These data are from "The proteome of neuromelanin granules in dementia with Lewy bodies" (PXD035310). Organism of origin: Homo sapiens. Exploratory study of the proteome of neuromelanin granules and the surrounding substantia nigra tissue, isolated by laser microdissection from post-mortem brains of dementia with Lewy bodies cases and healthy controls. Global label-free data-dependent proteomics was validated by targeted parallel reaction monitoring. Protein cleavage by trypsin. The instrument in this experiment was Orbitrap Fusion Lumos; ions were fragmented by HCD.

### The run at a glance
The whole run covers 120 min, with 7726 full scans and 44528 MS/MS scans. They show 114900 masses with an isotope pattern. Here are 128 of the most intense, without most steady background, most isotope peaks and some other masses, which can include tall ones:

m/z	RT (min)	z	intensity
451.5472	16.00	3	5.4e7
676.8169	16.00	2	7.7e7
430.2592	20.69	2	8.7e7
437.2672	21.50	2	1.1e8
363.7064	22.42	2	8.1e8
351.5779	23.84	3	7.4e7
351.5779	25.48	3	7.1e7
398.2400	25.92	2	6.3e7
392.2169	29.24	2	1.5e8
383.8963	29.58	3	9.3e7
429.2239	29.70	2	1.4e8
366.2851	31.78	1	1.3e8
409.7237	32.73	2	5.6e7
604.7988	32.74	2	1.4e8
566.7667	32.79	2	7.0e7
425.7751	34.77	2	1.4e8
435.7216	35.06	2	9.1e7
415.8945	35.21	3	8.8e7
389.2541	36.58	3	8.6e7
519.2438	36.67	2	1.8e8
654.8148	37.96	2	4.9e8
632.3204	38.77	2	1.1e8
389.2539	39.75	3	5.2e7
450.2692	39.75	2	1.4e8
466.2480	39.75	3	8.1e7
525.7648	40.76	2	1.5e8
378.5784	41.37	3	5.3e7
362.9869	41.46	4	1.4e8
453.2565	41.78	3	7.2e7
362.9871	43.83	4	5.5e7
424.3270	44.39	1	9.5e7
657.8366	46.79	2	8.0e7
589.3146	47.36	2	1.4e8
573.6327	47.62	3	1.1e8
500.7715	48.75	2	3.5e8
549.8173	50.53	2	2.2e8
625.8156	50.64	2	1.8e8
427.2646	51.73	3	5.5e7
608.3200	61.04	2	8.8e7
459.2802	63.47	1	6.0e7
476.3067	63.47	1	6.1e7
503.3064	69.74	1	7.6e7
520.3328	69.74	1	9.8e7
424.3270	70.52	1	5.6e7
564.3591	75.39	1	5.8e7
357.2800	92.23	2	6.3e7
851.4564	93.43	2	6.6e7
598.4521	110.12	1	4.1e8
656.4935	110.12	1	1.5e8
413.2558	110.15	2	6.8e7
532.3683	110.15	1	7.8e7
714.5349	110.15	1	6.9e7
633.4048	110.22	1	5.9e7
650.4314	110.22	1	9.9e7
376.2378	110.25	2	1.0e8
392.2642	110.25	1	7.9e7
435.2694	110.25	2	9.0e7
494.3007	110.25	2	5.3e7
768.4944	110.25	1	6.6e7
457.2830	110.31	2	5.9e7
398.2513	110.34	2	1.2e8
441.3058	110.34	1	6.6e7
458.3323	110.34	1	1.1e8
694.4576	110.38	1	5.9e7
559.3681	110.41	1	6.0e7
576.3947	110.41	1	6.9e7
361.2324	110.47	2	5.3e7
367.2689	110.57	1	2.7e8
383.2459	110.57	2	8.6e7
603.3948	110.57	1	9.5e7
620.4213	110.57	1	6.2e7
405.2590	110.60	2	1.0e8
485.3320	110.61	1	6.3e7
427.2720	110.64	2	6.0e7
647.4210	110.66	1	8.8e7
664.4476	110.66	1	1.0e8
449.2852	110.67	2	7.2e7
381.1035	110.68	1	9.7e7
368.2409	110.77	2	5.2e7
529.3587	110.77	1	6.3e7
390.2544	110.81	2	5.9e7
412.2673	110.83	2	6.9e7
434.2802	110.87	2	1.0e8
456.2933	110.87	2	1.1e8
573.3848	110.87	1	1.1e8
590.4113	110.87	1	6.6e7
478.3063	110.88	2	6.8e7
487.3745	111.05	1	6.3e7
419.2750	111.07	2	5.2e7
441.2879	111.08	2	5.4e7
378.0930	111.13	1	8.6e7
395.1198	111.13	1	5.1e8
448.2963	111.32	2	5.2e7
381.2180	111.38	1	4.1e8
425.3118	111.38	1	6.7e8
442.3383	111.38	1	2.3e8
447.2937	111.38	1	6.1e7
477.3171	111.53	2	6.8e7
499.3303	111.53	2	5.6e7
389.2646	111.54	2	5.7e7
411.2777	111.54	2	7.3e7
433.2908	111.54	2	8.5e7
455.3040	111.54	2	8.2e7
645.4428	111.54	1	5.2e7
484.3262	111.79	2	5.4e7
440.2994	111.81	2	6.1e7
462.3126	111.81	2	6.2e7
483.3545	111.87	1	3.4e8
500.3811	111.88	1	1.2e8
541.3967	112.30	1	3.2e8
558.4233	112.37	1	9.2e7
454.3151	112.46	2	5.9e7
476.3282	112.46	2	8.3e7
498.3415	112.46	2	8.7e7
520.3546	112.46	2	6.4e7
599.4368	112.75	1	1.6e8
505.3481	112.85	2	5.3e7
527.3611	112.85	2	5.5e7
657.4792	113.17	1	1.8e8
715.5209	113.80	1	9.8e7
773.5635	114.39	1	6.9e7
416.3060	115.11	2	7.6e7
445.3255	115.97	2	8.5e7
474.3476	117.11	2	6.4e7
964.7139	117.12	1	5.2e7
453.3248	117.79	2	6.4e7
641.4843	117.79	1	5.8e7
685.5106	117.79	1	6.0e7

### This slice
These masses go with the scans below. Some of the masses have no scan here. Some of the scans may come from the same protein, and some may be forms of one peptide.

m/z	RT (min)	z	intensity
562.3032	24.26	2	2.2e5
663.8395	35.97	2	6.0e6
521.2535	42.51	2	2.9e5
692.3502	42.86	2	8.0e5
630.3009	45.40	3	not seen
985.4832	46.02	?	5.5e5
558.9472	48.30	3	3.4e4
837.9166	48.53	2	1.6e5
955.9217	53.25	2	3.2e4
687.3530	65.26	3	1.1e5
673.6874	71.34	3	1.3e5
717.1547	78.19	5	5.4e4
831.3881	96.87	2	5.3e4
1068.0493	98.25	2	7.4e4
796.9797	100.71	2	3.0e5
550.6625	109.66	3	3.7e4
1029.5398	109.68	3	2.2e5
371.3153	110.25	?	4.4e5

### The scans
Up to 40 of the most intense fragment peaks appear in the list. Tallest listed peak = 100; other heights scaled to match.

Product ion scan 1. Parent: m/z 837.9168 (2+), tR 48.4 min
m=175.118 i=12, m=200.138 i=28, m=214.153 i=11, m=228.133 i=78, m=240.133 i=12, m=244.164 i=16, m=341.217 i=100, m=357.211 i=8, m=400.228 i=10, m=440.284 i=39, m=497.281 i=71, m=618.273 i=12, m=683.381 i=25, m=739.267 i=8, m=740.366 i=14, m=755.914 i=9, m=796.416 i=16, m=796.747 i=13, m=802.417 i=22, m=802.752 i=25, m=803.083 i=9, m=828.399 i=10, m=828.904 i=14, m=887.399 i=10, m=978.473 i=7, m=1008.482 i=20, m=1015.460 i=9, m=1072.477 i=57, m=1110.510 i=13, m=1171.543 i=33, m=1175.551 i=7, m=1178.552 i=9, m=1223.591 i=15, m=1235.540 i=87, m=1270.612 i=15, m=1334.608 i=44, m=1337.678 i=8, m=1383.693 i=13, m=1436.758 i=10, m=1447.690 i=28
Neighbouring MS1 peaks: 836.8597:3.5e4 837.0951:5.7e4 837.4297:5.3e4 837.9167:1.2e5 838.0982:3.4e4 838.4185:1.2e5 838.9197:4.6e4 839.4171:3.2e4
Peak annotations:
y1 175.118
y4 400.228
y5 497.281
y7 740.366
y8 887.399
y9 1015.460
y10 1072.477
y11 1235.540
y11(2+) 618.273
y12 1334.608
y13 1447.690
b2 228.133
b3 341.217
b4 440.284
b10 1178.552
y10-CH4SO 1008.482
y11-CH4SO 1171.543
y12-CH4SO 1270.612
y13-CH4SO 1383.693
a2 200.138
prec-H2O(2+) 828.904
Candidate sequences:
* [Carbamidomethyl]-VALVYGQM[Oxidation]NEPPGAR (leaning, 70%)
* other (doubtful, 30%)

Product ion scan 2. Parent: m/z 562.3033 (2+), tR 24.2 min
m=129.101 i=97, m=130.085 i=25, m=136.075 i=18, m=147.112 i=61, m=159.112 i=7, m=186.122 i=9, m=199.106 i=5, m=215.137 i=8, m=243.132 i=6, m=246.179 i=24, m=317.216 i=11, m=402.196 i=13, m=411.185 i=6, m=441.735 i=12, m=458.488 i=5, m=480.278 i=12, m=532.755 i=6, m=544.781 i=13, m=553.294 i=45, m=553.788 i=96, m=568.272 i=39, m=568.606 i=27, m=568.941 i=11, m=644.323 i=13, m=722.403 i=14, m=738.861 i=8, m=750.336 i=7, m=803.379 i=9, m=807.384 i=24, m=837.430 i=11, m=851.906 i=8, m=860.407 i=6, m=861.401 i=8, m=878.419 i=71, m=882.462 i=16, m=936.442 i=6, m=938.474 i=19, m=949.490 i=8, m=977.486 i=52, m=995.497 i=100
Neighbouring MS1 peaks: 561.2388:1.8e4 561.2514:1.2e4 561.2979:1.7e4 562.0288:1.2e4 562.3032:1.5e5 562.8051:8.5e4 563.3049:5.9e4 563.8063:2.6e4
Peak annotations:
y1 147.112
y2 246.179
y3 317.216
y4 480.278
y6 722.403
y7 837.430
y8 938.474
y9 995.497
b2 186.122
b4 402.196
b6 644.323
b7 807.384
b8 878.419
b9 977.486
y1-H2O 129.101
y1-NH3 130.085
b8-H2O 860.407
b8-NH3 861.401
a9 949.490
prec-H2O(2+) 553.294
prec-NH3(2+) 553.788
internal EL-CO 215.137
internal EL 243.132
imm(Y) 136.075
Candidate sequences:
* KGTDELYAVK (confident, 99%)

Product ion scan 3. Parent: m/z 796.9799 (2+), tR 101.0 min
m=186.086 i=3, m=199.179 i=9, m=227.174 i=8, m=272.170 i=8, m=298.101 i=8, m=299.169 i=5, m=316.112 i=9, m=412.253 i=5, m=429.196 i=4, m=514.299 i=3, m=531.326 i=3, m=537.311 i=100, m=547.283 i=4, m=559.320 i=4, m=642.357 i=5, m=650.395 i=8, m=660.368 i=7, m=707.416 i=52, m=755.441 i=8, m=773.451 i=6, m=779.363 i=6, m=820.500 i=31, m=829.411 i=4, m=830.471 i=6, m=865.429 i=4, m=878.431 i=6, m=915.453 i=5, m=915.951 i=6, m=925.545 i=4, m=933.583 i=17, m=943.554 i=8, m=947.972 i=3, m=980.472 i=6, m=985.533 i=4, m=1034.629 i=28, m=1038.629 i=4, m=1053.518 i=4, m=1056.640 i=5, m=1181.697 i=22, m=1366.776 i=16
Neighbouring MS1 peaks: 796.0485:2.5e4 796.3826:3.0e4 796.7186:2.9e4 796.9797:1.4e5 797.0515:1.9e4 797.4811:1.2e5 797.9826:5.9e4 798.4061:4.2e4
Peak annotations:
y2 272.170
y5 537.311
y6 650.395
y7 707.416
y8 820.500
y9 933.583
y10 1034.629
y11 1181.697
y13 1366.776
b2 227.174
b4 412.253
b5 559.320
b6 660.368
b7 773.451
b9 943.554
b10 1056.640
b6-H2O 642.357
b7-H2O 755.441
b9-H2O 925.545
b10-H2O 1038.629
a2 199.179
a5 531.326
internal GQ 186.086
internal LGQ 299.169
Candidate sequences:
* LLGQFTLIGIPPAPR (confident, 99%)

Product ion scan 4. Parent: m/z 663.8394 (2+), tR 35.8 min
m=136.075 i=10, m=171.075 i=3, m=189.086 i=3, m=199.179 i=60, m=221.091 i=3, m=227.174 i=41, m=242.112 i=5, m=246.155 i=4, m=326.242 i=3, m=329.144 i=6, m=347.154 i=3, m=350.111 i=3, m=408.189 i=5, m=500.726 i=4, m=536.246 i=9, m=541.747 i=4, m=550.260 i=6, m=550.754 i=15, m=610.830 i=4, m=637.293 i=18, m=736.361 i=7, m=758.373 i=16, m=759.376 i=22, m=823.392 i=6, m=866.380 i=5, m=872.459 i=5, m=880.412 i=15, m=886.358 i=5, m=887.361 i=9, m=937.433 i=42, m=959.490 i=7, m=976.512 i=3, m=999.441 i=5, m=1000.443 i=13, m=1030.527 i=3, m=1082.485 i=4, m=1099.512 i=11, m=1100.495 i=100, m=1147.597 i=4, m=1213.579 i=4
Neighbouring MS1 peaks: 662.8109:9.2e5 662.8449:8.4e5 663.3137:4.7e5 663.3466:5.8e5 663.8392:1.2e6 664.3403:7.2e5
Peak annotations:
y3 408.189
y5 536.246
y6 637.293
y7 736.361
y8 823.392
y9 880.412
y10 937.433
y11 1100.495
y11(2+) 550.754
y12 1213.579
b2 227.174
y11-H2O 1082.485
y11-H2O(2+) 541.747
a2 199.179
internal YG 221.091
imm(Y) 136.075
Candidate sequences:
* IIYGGSVTGATC[Carbamidomethyl]K (confident, 99%)

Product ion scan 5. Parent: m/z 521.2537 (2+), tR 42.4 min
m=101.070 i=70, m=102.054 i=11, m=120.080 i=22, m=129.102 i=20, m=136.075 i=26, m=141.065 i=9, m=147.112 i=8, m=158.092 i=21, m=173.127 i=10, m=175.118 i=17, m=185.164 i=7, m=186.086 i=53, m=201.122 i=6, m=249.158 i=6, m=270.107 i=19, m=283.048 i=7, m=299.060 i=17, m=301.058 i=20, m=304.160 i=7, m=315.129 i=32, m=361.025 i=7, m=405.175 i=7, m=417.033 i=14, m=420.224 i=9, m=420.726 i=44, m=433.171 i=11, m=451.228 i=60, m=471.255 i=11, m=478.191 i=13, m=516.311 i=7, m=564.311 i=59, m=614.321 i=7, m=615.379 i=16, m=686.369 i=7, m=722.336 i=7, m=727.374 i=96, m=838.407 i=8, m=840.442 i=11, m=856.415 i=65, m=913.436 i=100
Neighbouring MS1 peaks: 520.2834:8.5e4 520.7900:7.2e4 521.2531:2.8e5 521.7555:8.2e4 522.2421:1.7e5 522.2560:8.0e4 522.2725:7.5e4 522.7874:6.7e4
Peak annotations:
y1 175.118
y2 304.160
y3 451.228
y4 564.311
y5 727.374
y6 856.415
y7 913.436
b2 186.086
b3 315.129
b4 478.191
y6-H2O 838.407
a1 101.070
a2 158.092
imm(E) 102.054
imm(F) 120.080
imm(Y) 136.075
Candidate sequences:
* [Carbamidomethyl]-AGEYIFER (fairly confident, 90%)

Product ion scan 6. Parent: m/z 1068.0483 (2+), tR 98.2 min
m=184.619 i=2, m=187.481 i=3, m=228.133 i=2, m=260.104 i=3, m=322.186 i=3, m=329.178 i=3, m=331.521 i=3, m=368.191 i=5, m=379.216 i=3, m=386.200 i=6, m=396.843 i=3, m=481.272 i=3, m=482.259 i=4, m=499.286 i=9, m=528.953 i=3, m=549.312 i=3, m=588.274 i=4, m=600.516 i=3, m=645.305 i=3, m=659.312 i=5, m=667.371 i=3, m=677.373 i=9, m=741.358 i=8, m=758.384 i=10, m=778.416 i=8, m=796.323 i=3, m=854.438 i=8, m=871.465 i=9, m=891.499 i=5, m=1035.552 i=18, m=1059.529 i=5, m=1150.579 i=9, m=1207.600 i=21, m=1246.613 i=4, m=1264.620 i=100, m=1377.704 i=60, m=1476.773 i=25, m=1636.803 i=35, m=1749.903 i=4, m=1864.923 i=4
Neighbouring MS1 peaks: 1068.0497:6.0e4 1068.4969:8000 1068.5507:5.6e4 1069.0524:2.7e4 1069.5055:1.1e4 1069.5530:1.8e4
Peak annotations:
y2 322.186
y4 549.312
y6 677.373
y7 778.416
y8 891.499
y10 1035.552
y11 1150.579
y12 1207.600
y13 1264.620
y14 1377.704
y15 1476.773
y16 1636.803
b4 386.200
b5 499.286
b6 659.312
b7 758.384
b8 871.465
y13-H2O 1246.613
b4-H2O 368.191
b5-H2O 481.272
b5-NH3 482.259
b7-NH3 741.358
b8-NH3 854.438
prec-NH3(2+) 1059.529
internal NL 228.133
internal C[Carbamidomethyl]V 260.104
internal ITN 329.178
Candidate sequences:
* GITNLC[Carbamidomethyl]VIGGDGSLTGANLFR (tentative, 50%)
* GITNLC[Carbamidomethyl]VIGGDGSLTGANIFR (tentative, 50%)
The I/L forms fit the peaks equally well.

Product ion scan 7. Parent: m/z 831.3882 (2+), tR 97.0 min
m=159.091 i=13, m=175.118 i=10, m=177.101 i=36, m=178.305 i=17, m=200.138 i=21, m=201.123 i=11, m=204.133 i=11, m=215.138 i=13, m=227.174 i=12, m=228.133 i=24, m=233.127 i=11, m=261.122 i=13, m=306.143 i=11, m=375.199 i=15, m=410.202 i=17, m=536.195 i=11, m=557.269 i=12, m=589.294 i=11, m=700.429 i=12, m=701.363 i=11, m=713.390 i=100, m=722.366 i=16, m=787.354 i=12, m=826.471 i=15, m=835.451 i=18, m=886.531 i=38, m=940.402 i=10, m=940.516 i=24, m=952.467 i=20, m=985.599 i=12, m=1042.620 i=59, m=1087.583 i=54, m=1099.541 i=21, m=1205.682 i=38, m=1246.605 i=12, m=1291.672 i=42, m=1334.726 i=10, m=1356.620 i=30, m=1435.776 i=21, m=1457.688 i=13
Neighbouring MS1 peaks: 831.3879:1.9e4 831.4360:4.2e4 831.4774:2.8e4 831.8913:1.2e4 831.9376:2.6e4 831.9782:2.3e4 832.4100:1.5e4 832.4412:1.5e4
Peak annotations:
y2 204.133
y6 722.366
y7 835.451
y11 1356.620
y12 1457.688
b2 306.143
b4 536.195
b7 940.402
a1 177.101
Candidate sequences:
* [Carbamidomethyl]-FTDDYQLFEELGK (fairly confident, 85%)
* other (doubtful, 15%)

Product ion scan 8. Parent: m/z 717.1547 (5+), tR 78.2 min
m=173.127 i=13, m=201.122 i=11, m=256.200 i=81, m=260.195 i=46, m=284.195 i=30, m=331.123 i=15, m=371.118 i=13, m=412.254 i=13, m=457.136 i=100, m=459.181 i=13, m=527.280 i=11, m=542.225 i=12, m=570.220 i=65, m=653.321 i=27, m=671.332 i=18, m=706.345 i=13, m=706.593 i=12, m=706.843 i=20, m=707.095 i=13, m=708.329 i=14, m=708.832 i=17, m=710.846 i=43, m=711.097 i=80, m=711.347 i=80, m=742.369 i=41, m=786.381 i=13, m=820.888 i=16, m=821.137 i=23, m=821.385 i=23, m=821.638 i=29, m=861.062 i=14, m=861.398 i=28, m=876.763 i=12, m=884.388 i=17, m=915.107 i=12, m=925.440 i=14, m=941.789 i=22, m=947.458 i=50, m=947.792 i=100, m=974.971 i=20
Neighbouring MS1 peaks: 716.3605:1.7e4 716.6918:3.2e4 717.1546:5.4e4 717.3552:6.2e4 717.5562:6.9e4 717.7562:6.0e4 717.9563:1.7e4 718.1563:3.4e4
Peak annotations:
y2 260.195
y7 884.388
y20(3+) 786.381
y23(3+) 876.763
y24(3+) 915.107
y25(3+) 947.458
b2 284.195
b3 412.254
b4 527.280
b6 671.332
b7 742.369
y6-H2O 706.345
b6-H2O 653.321
a2 256.200
internal QDS 331.123
y25(3+) M+1 947.792
Candidate sequences:
* [Carbamidomethyl]-LLQDSGAPDGTLNIIHGQHEAVNFIC[Carbamidomethyl]DHPDIK (tentative, 40%)
* other (tentative, 60%)

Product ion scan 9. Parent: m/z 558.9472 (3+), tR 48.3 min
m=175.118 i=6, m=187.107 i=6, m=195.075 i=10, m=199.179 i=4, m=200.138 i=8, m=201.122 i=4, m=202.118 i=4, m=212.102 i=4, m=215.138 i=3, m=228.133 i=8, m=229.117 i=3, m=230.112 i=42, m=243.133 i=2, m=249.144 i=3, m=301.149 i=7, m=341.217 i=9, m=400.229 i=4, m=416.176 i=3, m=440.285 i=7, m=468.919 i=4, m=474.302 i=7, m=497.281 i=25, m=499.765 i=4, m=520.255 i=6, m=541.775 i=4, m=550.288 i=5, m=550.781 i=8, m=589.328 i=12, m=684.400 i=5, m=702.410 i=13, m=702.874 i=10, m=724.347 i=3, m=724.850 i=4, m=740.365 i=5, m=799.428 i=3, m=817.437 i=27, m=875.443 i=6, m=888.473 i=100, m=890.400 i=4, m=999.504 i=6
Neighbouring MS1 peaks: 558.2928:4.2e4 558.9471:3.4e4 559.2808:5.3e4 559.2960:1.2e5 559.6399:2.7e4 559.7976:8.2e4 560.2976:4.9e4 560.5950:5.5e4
Peak annotations:
y1 175.118
y4 400.229
y5 497.281
y5(2+) 249.144
y7 740.365
y13(2+) 724.347
b2 228.133
b3 341.217
b4 440.285
a2 200.138
y13(2+) M+1 724.850
Candidate sequences:
* [Carbamidomethyl]-VALVYGQM[Oxidation]NEPPGAR (leaning, 70%)
* other (doubtful, 30%)

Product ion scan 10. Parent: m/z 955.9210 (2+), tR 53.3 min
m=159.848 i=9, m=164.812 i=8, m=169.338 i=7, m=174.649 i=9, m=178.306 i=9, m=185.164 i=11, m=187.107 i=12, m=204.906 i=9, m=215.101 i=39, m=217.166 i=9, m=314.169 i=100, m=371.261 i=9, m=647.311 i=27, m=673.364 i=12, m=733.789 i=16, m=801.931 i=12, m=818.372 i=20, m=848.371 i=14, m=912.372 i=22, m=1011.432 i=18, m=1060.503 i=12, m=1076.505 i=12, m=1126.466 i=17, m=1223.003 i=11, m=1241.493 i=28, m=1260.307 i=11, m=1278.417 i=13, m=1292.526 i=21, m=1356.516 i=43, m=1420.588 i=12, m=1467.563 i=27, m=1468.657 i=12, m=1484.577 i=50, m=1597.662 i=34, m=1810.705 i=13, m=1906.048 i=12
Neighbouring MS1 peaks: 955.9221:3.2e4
Peak annotations:
y7 912.372
y8 1011.432
y9 1126.466
y10 1241.493
y11 1356.516
y12 1484.577
y13 1597.662
b2 215.101
b3 314.169
y7-CH4SO 848.371
y11-CH4SO 1292.526
y12-CH4SO 1420.588
y12-NH3 1467.563
y12-H2O(2+) 733.789
a2 187.107
Candidate sequences:
* DVVIQDDDVEC[Carbamidomethyl]TM[Oxidation]VEK (confident, 99%)
Apparently also in the isolation window: VDSAATSGYEIGNPPDYR (2+), giving y5 647.311, y7 818.372, y9 1060.503, y13 1468.657

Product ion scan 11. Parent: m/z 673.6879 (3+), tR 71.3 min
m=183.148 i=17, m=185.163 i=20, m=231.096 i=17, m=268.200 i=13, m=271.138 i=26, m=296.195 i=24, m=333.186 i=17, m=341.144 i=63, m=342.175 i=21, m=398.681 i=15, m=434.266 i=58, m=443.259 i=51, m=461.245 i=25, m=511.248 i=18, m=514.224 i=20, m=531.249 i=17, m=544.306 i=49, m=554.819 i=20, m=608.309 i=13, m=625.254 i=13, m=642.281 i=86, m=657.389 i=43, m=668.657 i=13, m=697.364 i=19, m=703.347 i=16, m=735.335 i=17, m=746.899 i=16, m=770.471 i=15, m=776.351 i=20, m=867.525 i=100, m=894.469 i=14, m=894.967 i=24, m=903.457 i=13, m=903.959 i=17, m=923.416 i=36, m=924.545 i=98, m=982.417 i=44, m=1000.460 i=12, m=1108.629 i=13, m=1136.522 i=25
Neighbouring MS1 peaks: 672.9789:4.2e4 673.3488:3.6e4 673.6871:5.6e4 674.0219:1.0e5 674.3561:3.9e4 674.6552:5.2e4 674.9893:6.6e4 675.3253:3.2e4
Peak annotations:
y4 443.259
y5 544.306
y6 657.389
y7 770.471
y8 867.525
y8(2+) 434.266
y9 924.545
b2 271.138
b3 342.175
b5 514.224
b6 642.281
b10 982.417
b6-NH3 625.254
internal DQP 341.144
internal PGADLG 511.248
Candidate sequences:
* [Carbamidomethyl]-VNAGDQPGADLGPLITPQAK (leaning, 75%)
* other (doubtful, 25%)

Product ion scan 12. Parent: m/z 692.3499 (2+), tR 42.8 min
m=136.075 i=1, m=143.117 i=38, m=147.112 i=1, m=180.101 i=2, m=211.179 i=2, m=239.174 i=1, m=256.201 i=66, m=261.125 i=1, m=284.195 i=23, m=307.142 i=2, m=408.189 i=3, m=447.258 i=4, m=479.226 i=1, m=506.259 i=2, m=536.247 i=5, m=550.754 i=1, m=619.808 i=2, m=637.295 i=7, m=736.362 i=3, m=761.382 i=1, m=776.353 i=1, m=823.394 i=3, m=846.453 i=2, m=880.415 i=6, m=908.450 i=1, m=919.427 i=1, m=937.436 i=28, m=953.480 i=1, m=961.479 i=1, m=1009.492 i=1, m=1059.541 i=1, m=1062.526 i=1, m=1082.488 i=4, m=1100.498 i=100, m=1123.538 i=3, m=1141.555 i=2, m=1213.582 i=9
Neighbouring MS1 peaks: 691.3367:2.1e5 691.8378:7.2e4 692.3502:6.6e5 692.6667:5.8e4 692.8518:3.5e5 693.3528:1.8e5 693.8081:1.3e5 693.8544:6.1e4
Compared with scan 4, the neutral mass is about 57.02 Da heavier. Recurring here: that scan's y6, y7, y8, y9, y10, y11, y11(2+) and y12. Shifted by that mass: scan 4's b2 to 284.195.
Peak annotations:
y1 147.112
y2 307.142
y3 408.189
y4 479.226
y5 536.247
y6 637.295
y7 736.362
y8 823.394
y9 880.415
y10 937.436
y11 1100.498
y11(2+) 550.754
y12 1213.582
b2 284.195
b3 447.258
y10-H2O 919.427
y11-H2O 1082.488
b11-H2O 1059.541
a1 143.117
a2 256.201
imm(Y) 136.075
Candidate sequences:
* [Carbamidomethyl]-IIYGGSVTGATC[Carbamidomethyl]K (leaning, 75%)
* other (doubtful, 25%)

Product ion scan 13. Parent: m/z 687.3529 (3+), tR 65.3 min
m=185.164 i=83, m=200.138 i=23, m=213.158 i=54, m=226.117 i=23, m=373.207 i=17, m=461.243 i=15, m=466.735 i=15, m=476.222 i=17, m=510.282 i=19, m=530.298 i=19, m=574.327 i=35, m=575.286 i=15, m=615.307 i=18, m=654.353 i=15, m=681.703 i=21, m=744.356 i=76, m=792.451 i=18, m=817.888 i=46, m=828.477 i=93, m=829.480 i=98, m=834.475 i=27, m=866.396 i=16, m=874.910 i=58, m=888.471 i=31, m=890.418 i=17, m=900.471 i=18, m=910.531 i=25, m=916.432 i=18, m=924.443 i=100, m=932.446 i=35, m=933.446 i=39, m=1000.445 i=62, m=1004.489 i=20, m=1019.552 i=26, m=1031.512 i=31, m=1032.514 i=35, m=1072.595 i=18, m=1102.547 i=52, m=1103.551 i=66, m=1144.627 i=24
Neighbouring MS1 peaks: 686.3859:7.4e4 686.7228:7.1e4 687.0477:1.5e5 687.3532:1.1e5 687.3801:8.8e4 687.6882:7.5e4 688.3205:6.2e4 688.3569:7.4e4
Peak annotations:
y13(2+) 744.356
y14(2+) 817.888
y15(2+) 874.910
y16(2+) 924.443
b2 213.158
y15-NH3(2+) 866.396
a2 185.164
Candidate sequences:
* LVVNFPNYHQTSEIVGDK (tentative, 60%)
* other (tentative, 40%)

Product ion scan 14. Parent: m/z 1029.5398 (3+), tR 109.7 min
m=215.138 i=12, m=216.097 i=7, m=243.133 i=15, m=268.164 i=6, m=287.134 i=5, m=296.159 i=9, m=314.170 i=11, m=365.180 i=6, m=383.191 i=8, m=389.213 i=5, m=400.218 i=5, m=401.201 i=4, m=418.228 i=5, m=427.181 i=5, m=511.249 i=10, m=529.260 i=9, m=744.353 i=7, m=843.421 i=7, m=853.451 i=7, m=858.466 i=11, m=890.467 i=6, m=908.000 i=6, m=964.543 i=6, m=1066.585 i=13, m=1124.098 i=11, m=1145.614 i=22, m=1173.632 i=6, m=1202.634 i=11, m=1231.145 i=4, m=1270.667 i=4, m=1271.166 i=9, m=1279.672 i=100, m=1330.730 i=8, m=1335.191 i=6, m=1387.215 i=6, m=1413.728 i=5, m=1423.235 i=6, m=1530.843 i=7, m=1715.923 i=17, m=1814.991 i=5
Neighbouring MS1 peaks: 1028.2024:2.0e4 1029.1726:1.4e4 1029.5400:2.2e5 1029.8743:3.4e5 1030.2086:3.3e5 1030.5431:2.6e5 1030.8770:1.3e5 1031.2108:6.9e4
Peak annotations:
y10 1145.614
y11 1330.730
y13 1530.843
y16 1715.923
y16(2+) 858.466
y17 1814.991
y17(2+) 908.000
y18(2+) 964.543
y20(2+) 1066.585
y21(2+) 1124.098
y22(2+) 1173.632
y23(2+) 1231.145
y24(2+) 1279.672
y26(2+) 1387.215
b2 243.133
b3 314.170
b4 401.201
b5 529.260
y24-H2O(2+) 1270.667
y24-NH3(2+) 1271.166
y25-NH3(2+) 1335.191
y27-H2O(2+) 1413.728
b3-H2O 296.159
b4-H2O 383.191
b5-H2O 511.249
a2 215.138
internal SQ 216.097
internal ASQ 287.134
internal LASQ 400.218
internal PDVD 427.181
Candidate sequences:
* ELASQPDVDGFLVGGASLK[Carbamidomethyl]PEFVDIINAK (tentative, 45%)
* ELASQPDVDGFLVGGASLKPEFVDIINAK[Carbamidomethyl] (doubtful, 10%)
* ELASQPDVDGFLVGGASLKPEFVD[Carbamidomethyl]IINAK (doubtful, 5%)
* ELASQPDVDGFLVGGASLKPE[Carbamidomethyl]FVDIINAK (doubtful, 5%)
* other (doubtful, 35%)
Too few site-determining ions to place the modification firmly.

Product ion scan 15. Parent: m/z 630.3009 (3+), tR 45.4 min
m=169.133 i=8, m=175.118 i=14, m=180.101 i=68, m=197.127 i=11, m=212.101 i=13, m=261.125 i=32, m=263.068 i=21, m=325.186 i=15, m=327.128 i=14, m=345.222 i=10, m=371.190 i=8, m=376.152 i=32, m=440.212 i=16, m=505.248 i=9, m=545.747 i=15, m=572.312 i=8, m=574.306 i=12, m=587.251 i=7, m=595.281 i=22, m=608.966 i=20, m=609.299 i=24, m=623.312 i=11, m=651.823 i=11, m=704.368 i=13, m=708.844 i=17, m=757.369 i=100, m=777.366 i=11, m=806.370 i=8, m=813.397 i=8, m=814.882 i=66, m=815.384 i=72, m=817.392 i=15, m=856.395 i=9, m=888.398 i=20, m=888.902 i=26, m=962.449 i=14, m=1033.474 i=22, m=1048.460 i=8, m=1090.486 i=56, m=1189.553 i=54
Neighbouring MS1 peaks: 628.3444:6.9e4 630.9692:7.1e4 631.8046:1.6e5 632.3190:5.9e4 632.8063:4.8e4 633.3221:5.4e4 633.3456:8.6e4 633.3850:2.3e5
Peak annotations:
y1 175.118
y3 345.222
y5 623.312
y6 817.392
y8 1033.474
y9 1090.486
y9(2+) 545.747
y10 1189.553
y10(2+) 595.281
y11(2+) 651.823
y12(2+) 708.844
y13(2+) 757.369
y13(3+) 505.248
y14(2+) 814.882
y15(2+) 888.398
b2 261.125
b3 376.152
b5 587.251
y14-NH3(2+) 806.370
b2-CH4SO 197.127
prec-CH4SO(3+) 608.966
internal PN 212.101
internal M[Oxidation]D 263.068
internal PNI 325.186
internal DPN 327.128
internal DPNI 440.212
prec-CH4SO(3+) M+1 609.299
y14(2+) M+1 815.384
y15(2+) M+1 888.902
Candidate sequences:
* IM[Oxidation]DPNIVGSEH[Carbamidomethyl]YDVAR (fairly confident, 90%)

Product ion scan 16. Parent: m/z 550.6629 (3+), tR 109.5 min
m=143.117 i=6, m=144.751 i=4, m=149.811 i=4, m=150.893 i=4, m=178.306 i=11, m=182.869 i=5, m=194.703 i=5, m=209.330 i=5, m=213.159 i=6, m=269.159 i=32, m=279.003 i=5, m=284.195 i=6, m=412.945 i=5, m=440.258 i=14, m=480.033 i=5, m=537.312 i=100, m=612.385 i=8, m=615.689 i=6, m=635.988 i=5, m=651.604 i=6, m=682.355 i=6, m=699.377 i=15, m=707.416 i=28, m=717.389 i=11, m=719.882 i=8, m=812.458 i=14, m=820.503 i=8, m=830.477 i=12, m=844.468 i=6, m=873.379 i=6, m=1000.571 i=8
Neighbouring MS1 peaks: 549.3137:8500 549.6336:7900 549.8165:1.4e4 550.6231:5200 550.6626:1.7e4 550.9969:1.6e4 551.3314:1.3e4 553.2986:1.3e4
Compared with scan 3, this peptide measures about 57.02 Da heavier. Shared peaks include that scan's y5, y7 and y8. Shifted by that mass: scan 3's b2 to 284.195, b6 to 717.389, b7 to 830.477, b9 to 1000.571.
Peak annotations:
y4 440.258
y5 537.312
y5(2+) 269.159
y7 707.416
y8 820.503
b2 284.195
b6 717.389
b7 830.477
b9 1000.571
b6-H2O 699.377
b7-H2O 812.458
a1 143.117
Candidate sequences:
* [Carbamidomethyl]-LLGQFTLIGIPPAPR (tentative, 60%)
* other (tentative, 40%)

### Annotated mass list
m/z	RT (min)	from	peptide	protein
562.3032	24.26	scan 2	KGTDELYAVK	PRKCB
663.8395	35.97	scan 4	IIYGGSVTGATC[Carbamidomethyl]K	TPI1
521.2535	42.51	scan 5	[Carbamidomethyl]-AGEYIFER	ALDH6A1
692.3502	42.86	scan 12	[Carbamidomethyl]-IIYGGSVTGATC[Carbamidomethyl]K (uncertain)	TPI1, if the peptide is right
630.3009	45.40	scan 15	IM[Oxidation]DPNIVGSEH[Carbamidomethyl]YDVAR	ATP5F1B
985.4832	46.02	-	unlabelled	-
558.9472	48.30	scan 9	[Carbamidomethyl]-VALVYGQM[Oxidation]NEPPGAR (uncertain)	ATP5F1B, if the peptide is right
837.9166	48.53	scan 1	[Carbamidomethyl]-VALVYGQM[Oxidation]NEPPGAR (uncertain)	ATP5F1B, if the peptide is right
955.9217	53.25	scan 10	DVVIQDDDVEC[Carbamidomethyl]TM[Oxidation]VEK	PRKCB (or a close relative)
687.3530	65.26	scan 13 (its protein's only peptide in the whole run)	LVVNFPNYHQTSEIVGDK (uncertain)	FABP6, if the peptide is right (rests on one peptide)
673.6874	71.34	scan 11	[Carbamidomethyl]-VNAGDQPGADLGPLITPQAK (uncertain)	ALDH6A1, if the peptide is right
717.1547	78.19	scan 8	[Carbamidomethyl]-LLQDSGAPDGTLNIIHGQHEAVNFIC[Carbamidomethyl]DHPDIK (only a guess)	ALDH6A1, if the peptide is right
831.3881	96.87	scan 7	[Carbamidomethyl]-FTDDYQLFEELGK	CAMK2G
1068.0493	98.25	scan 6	GITNLC[Carbamidomethyl]VIGGDGSLTGANLFR (I or L uncertain)	PFKP (or a close relative)
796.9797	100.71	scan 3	LLGQFTLIGIPPAPR	HSPA9
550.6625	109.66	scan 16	[Carbamidomethyl]-LLGQFTLIGIPPAPR (uncertain)	HSPA9, if the peptide is right
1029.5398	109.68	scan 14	ELASQPDVDGFLVGGASLK[Carbamidomethyl]PEFVDIINAK (only a guess)	TPI1, if the peptide is right
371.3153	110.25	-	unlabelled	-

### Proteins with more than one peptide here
- Scans 2 and 10: 2 peptides of Protein kinase C beta type (PRKCB, P05771). These scans cover residues 362-371 and 376-391 of its 671 residues. 1 of the peptides could also come from a close relative.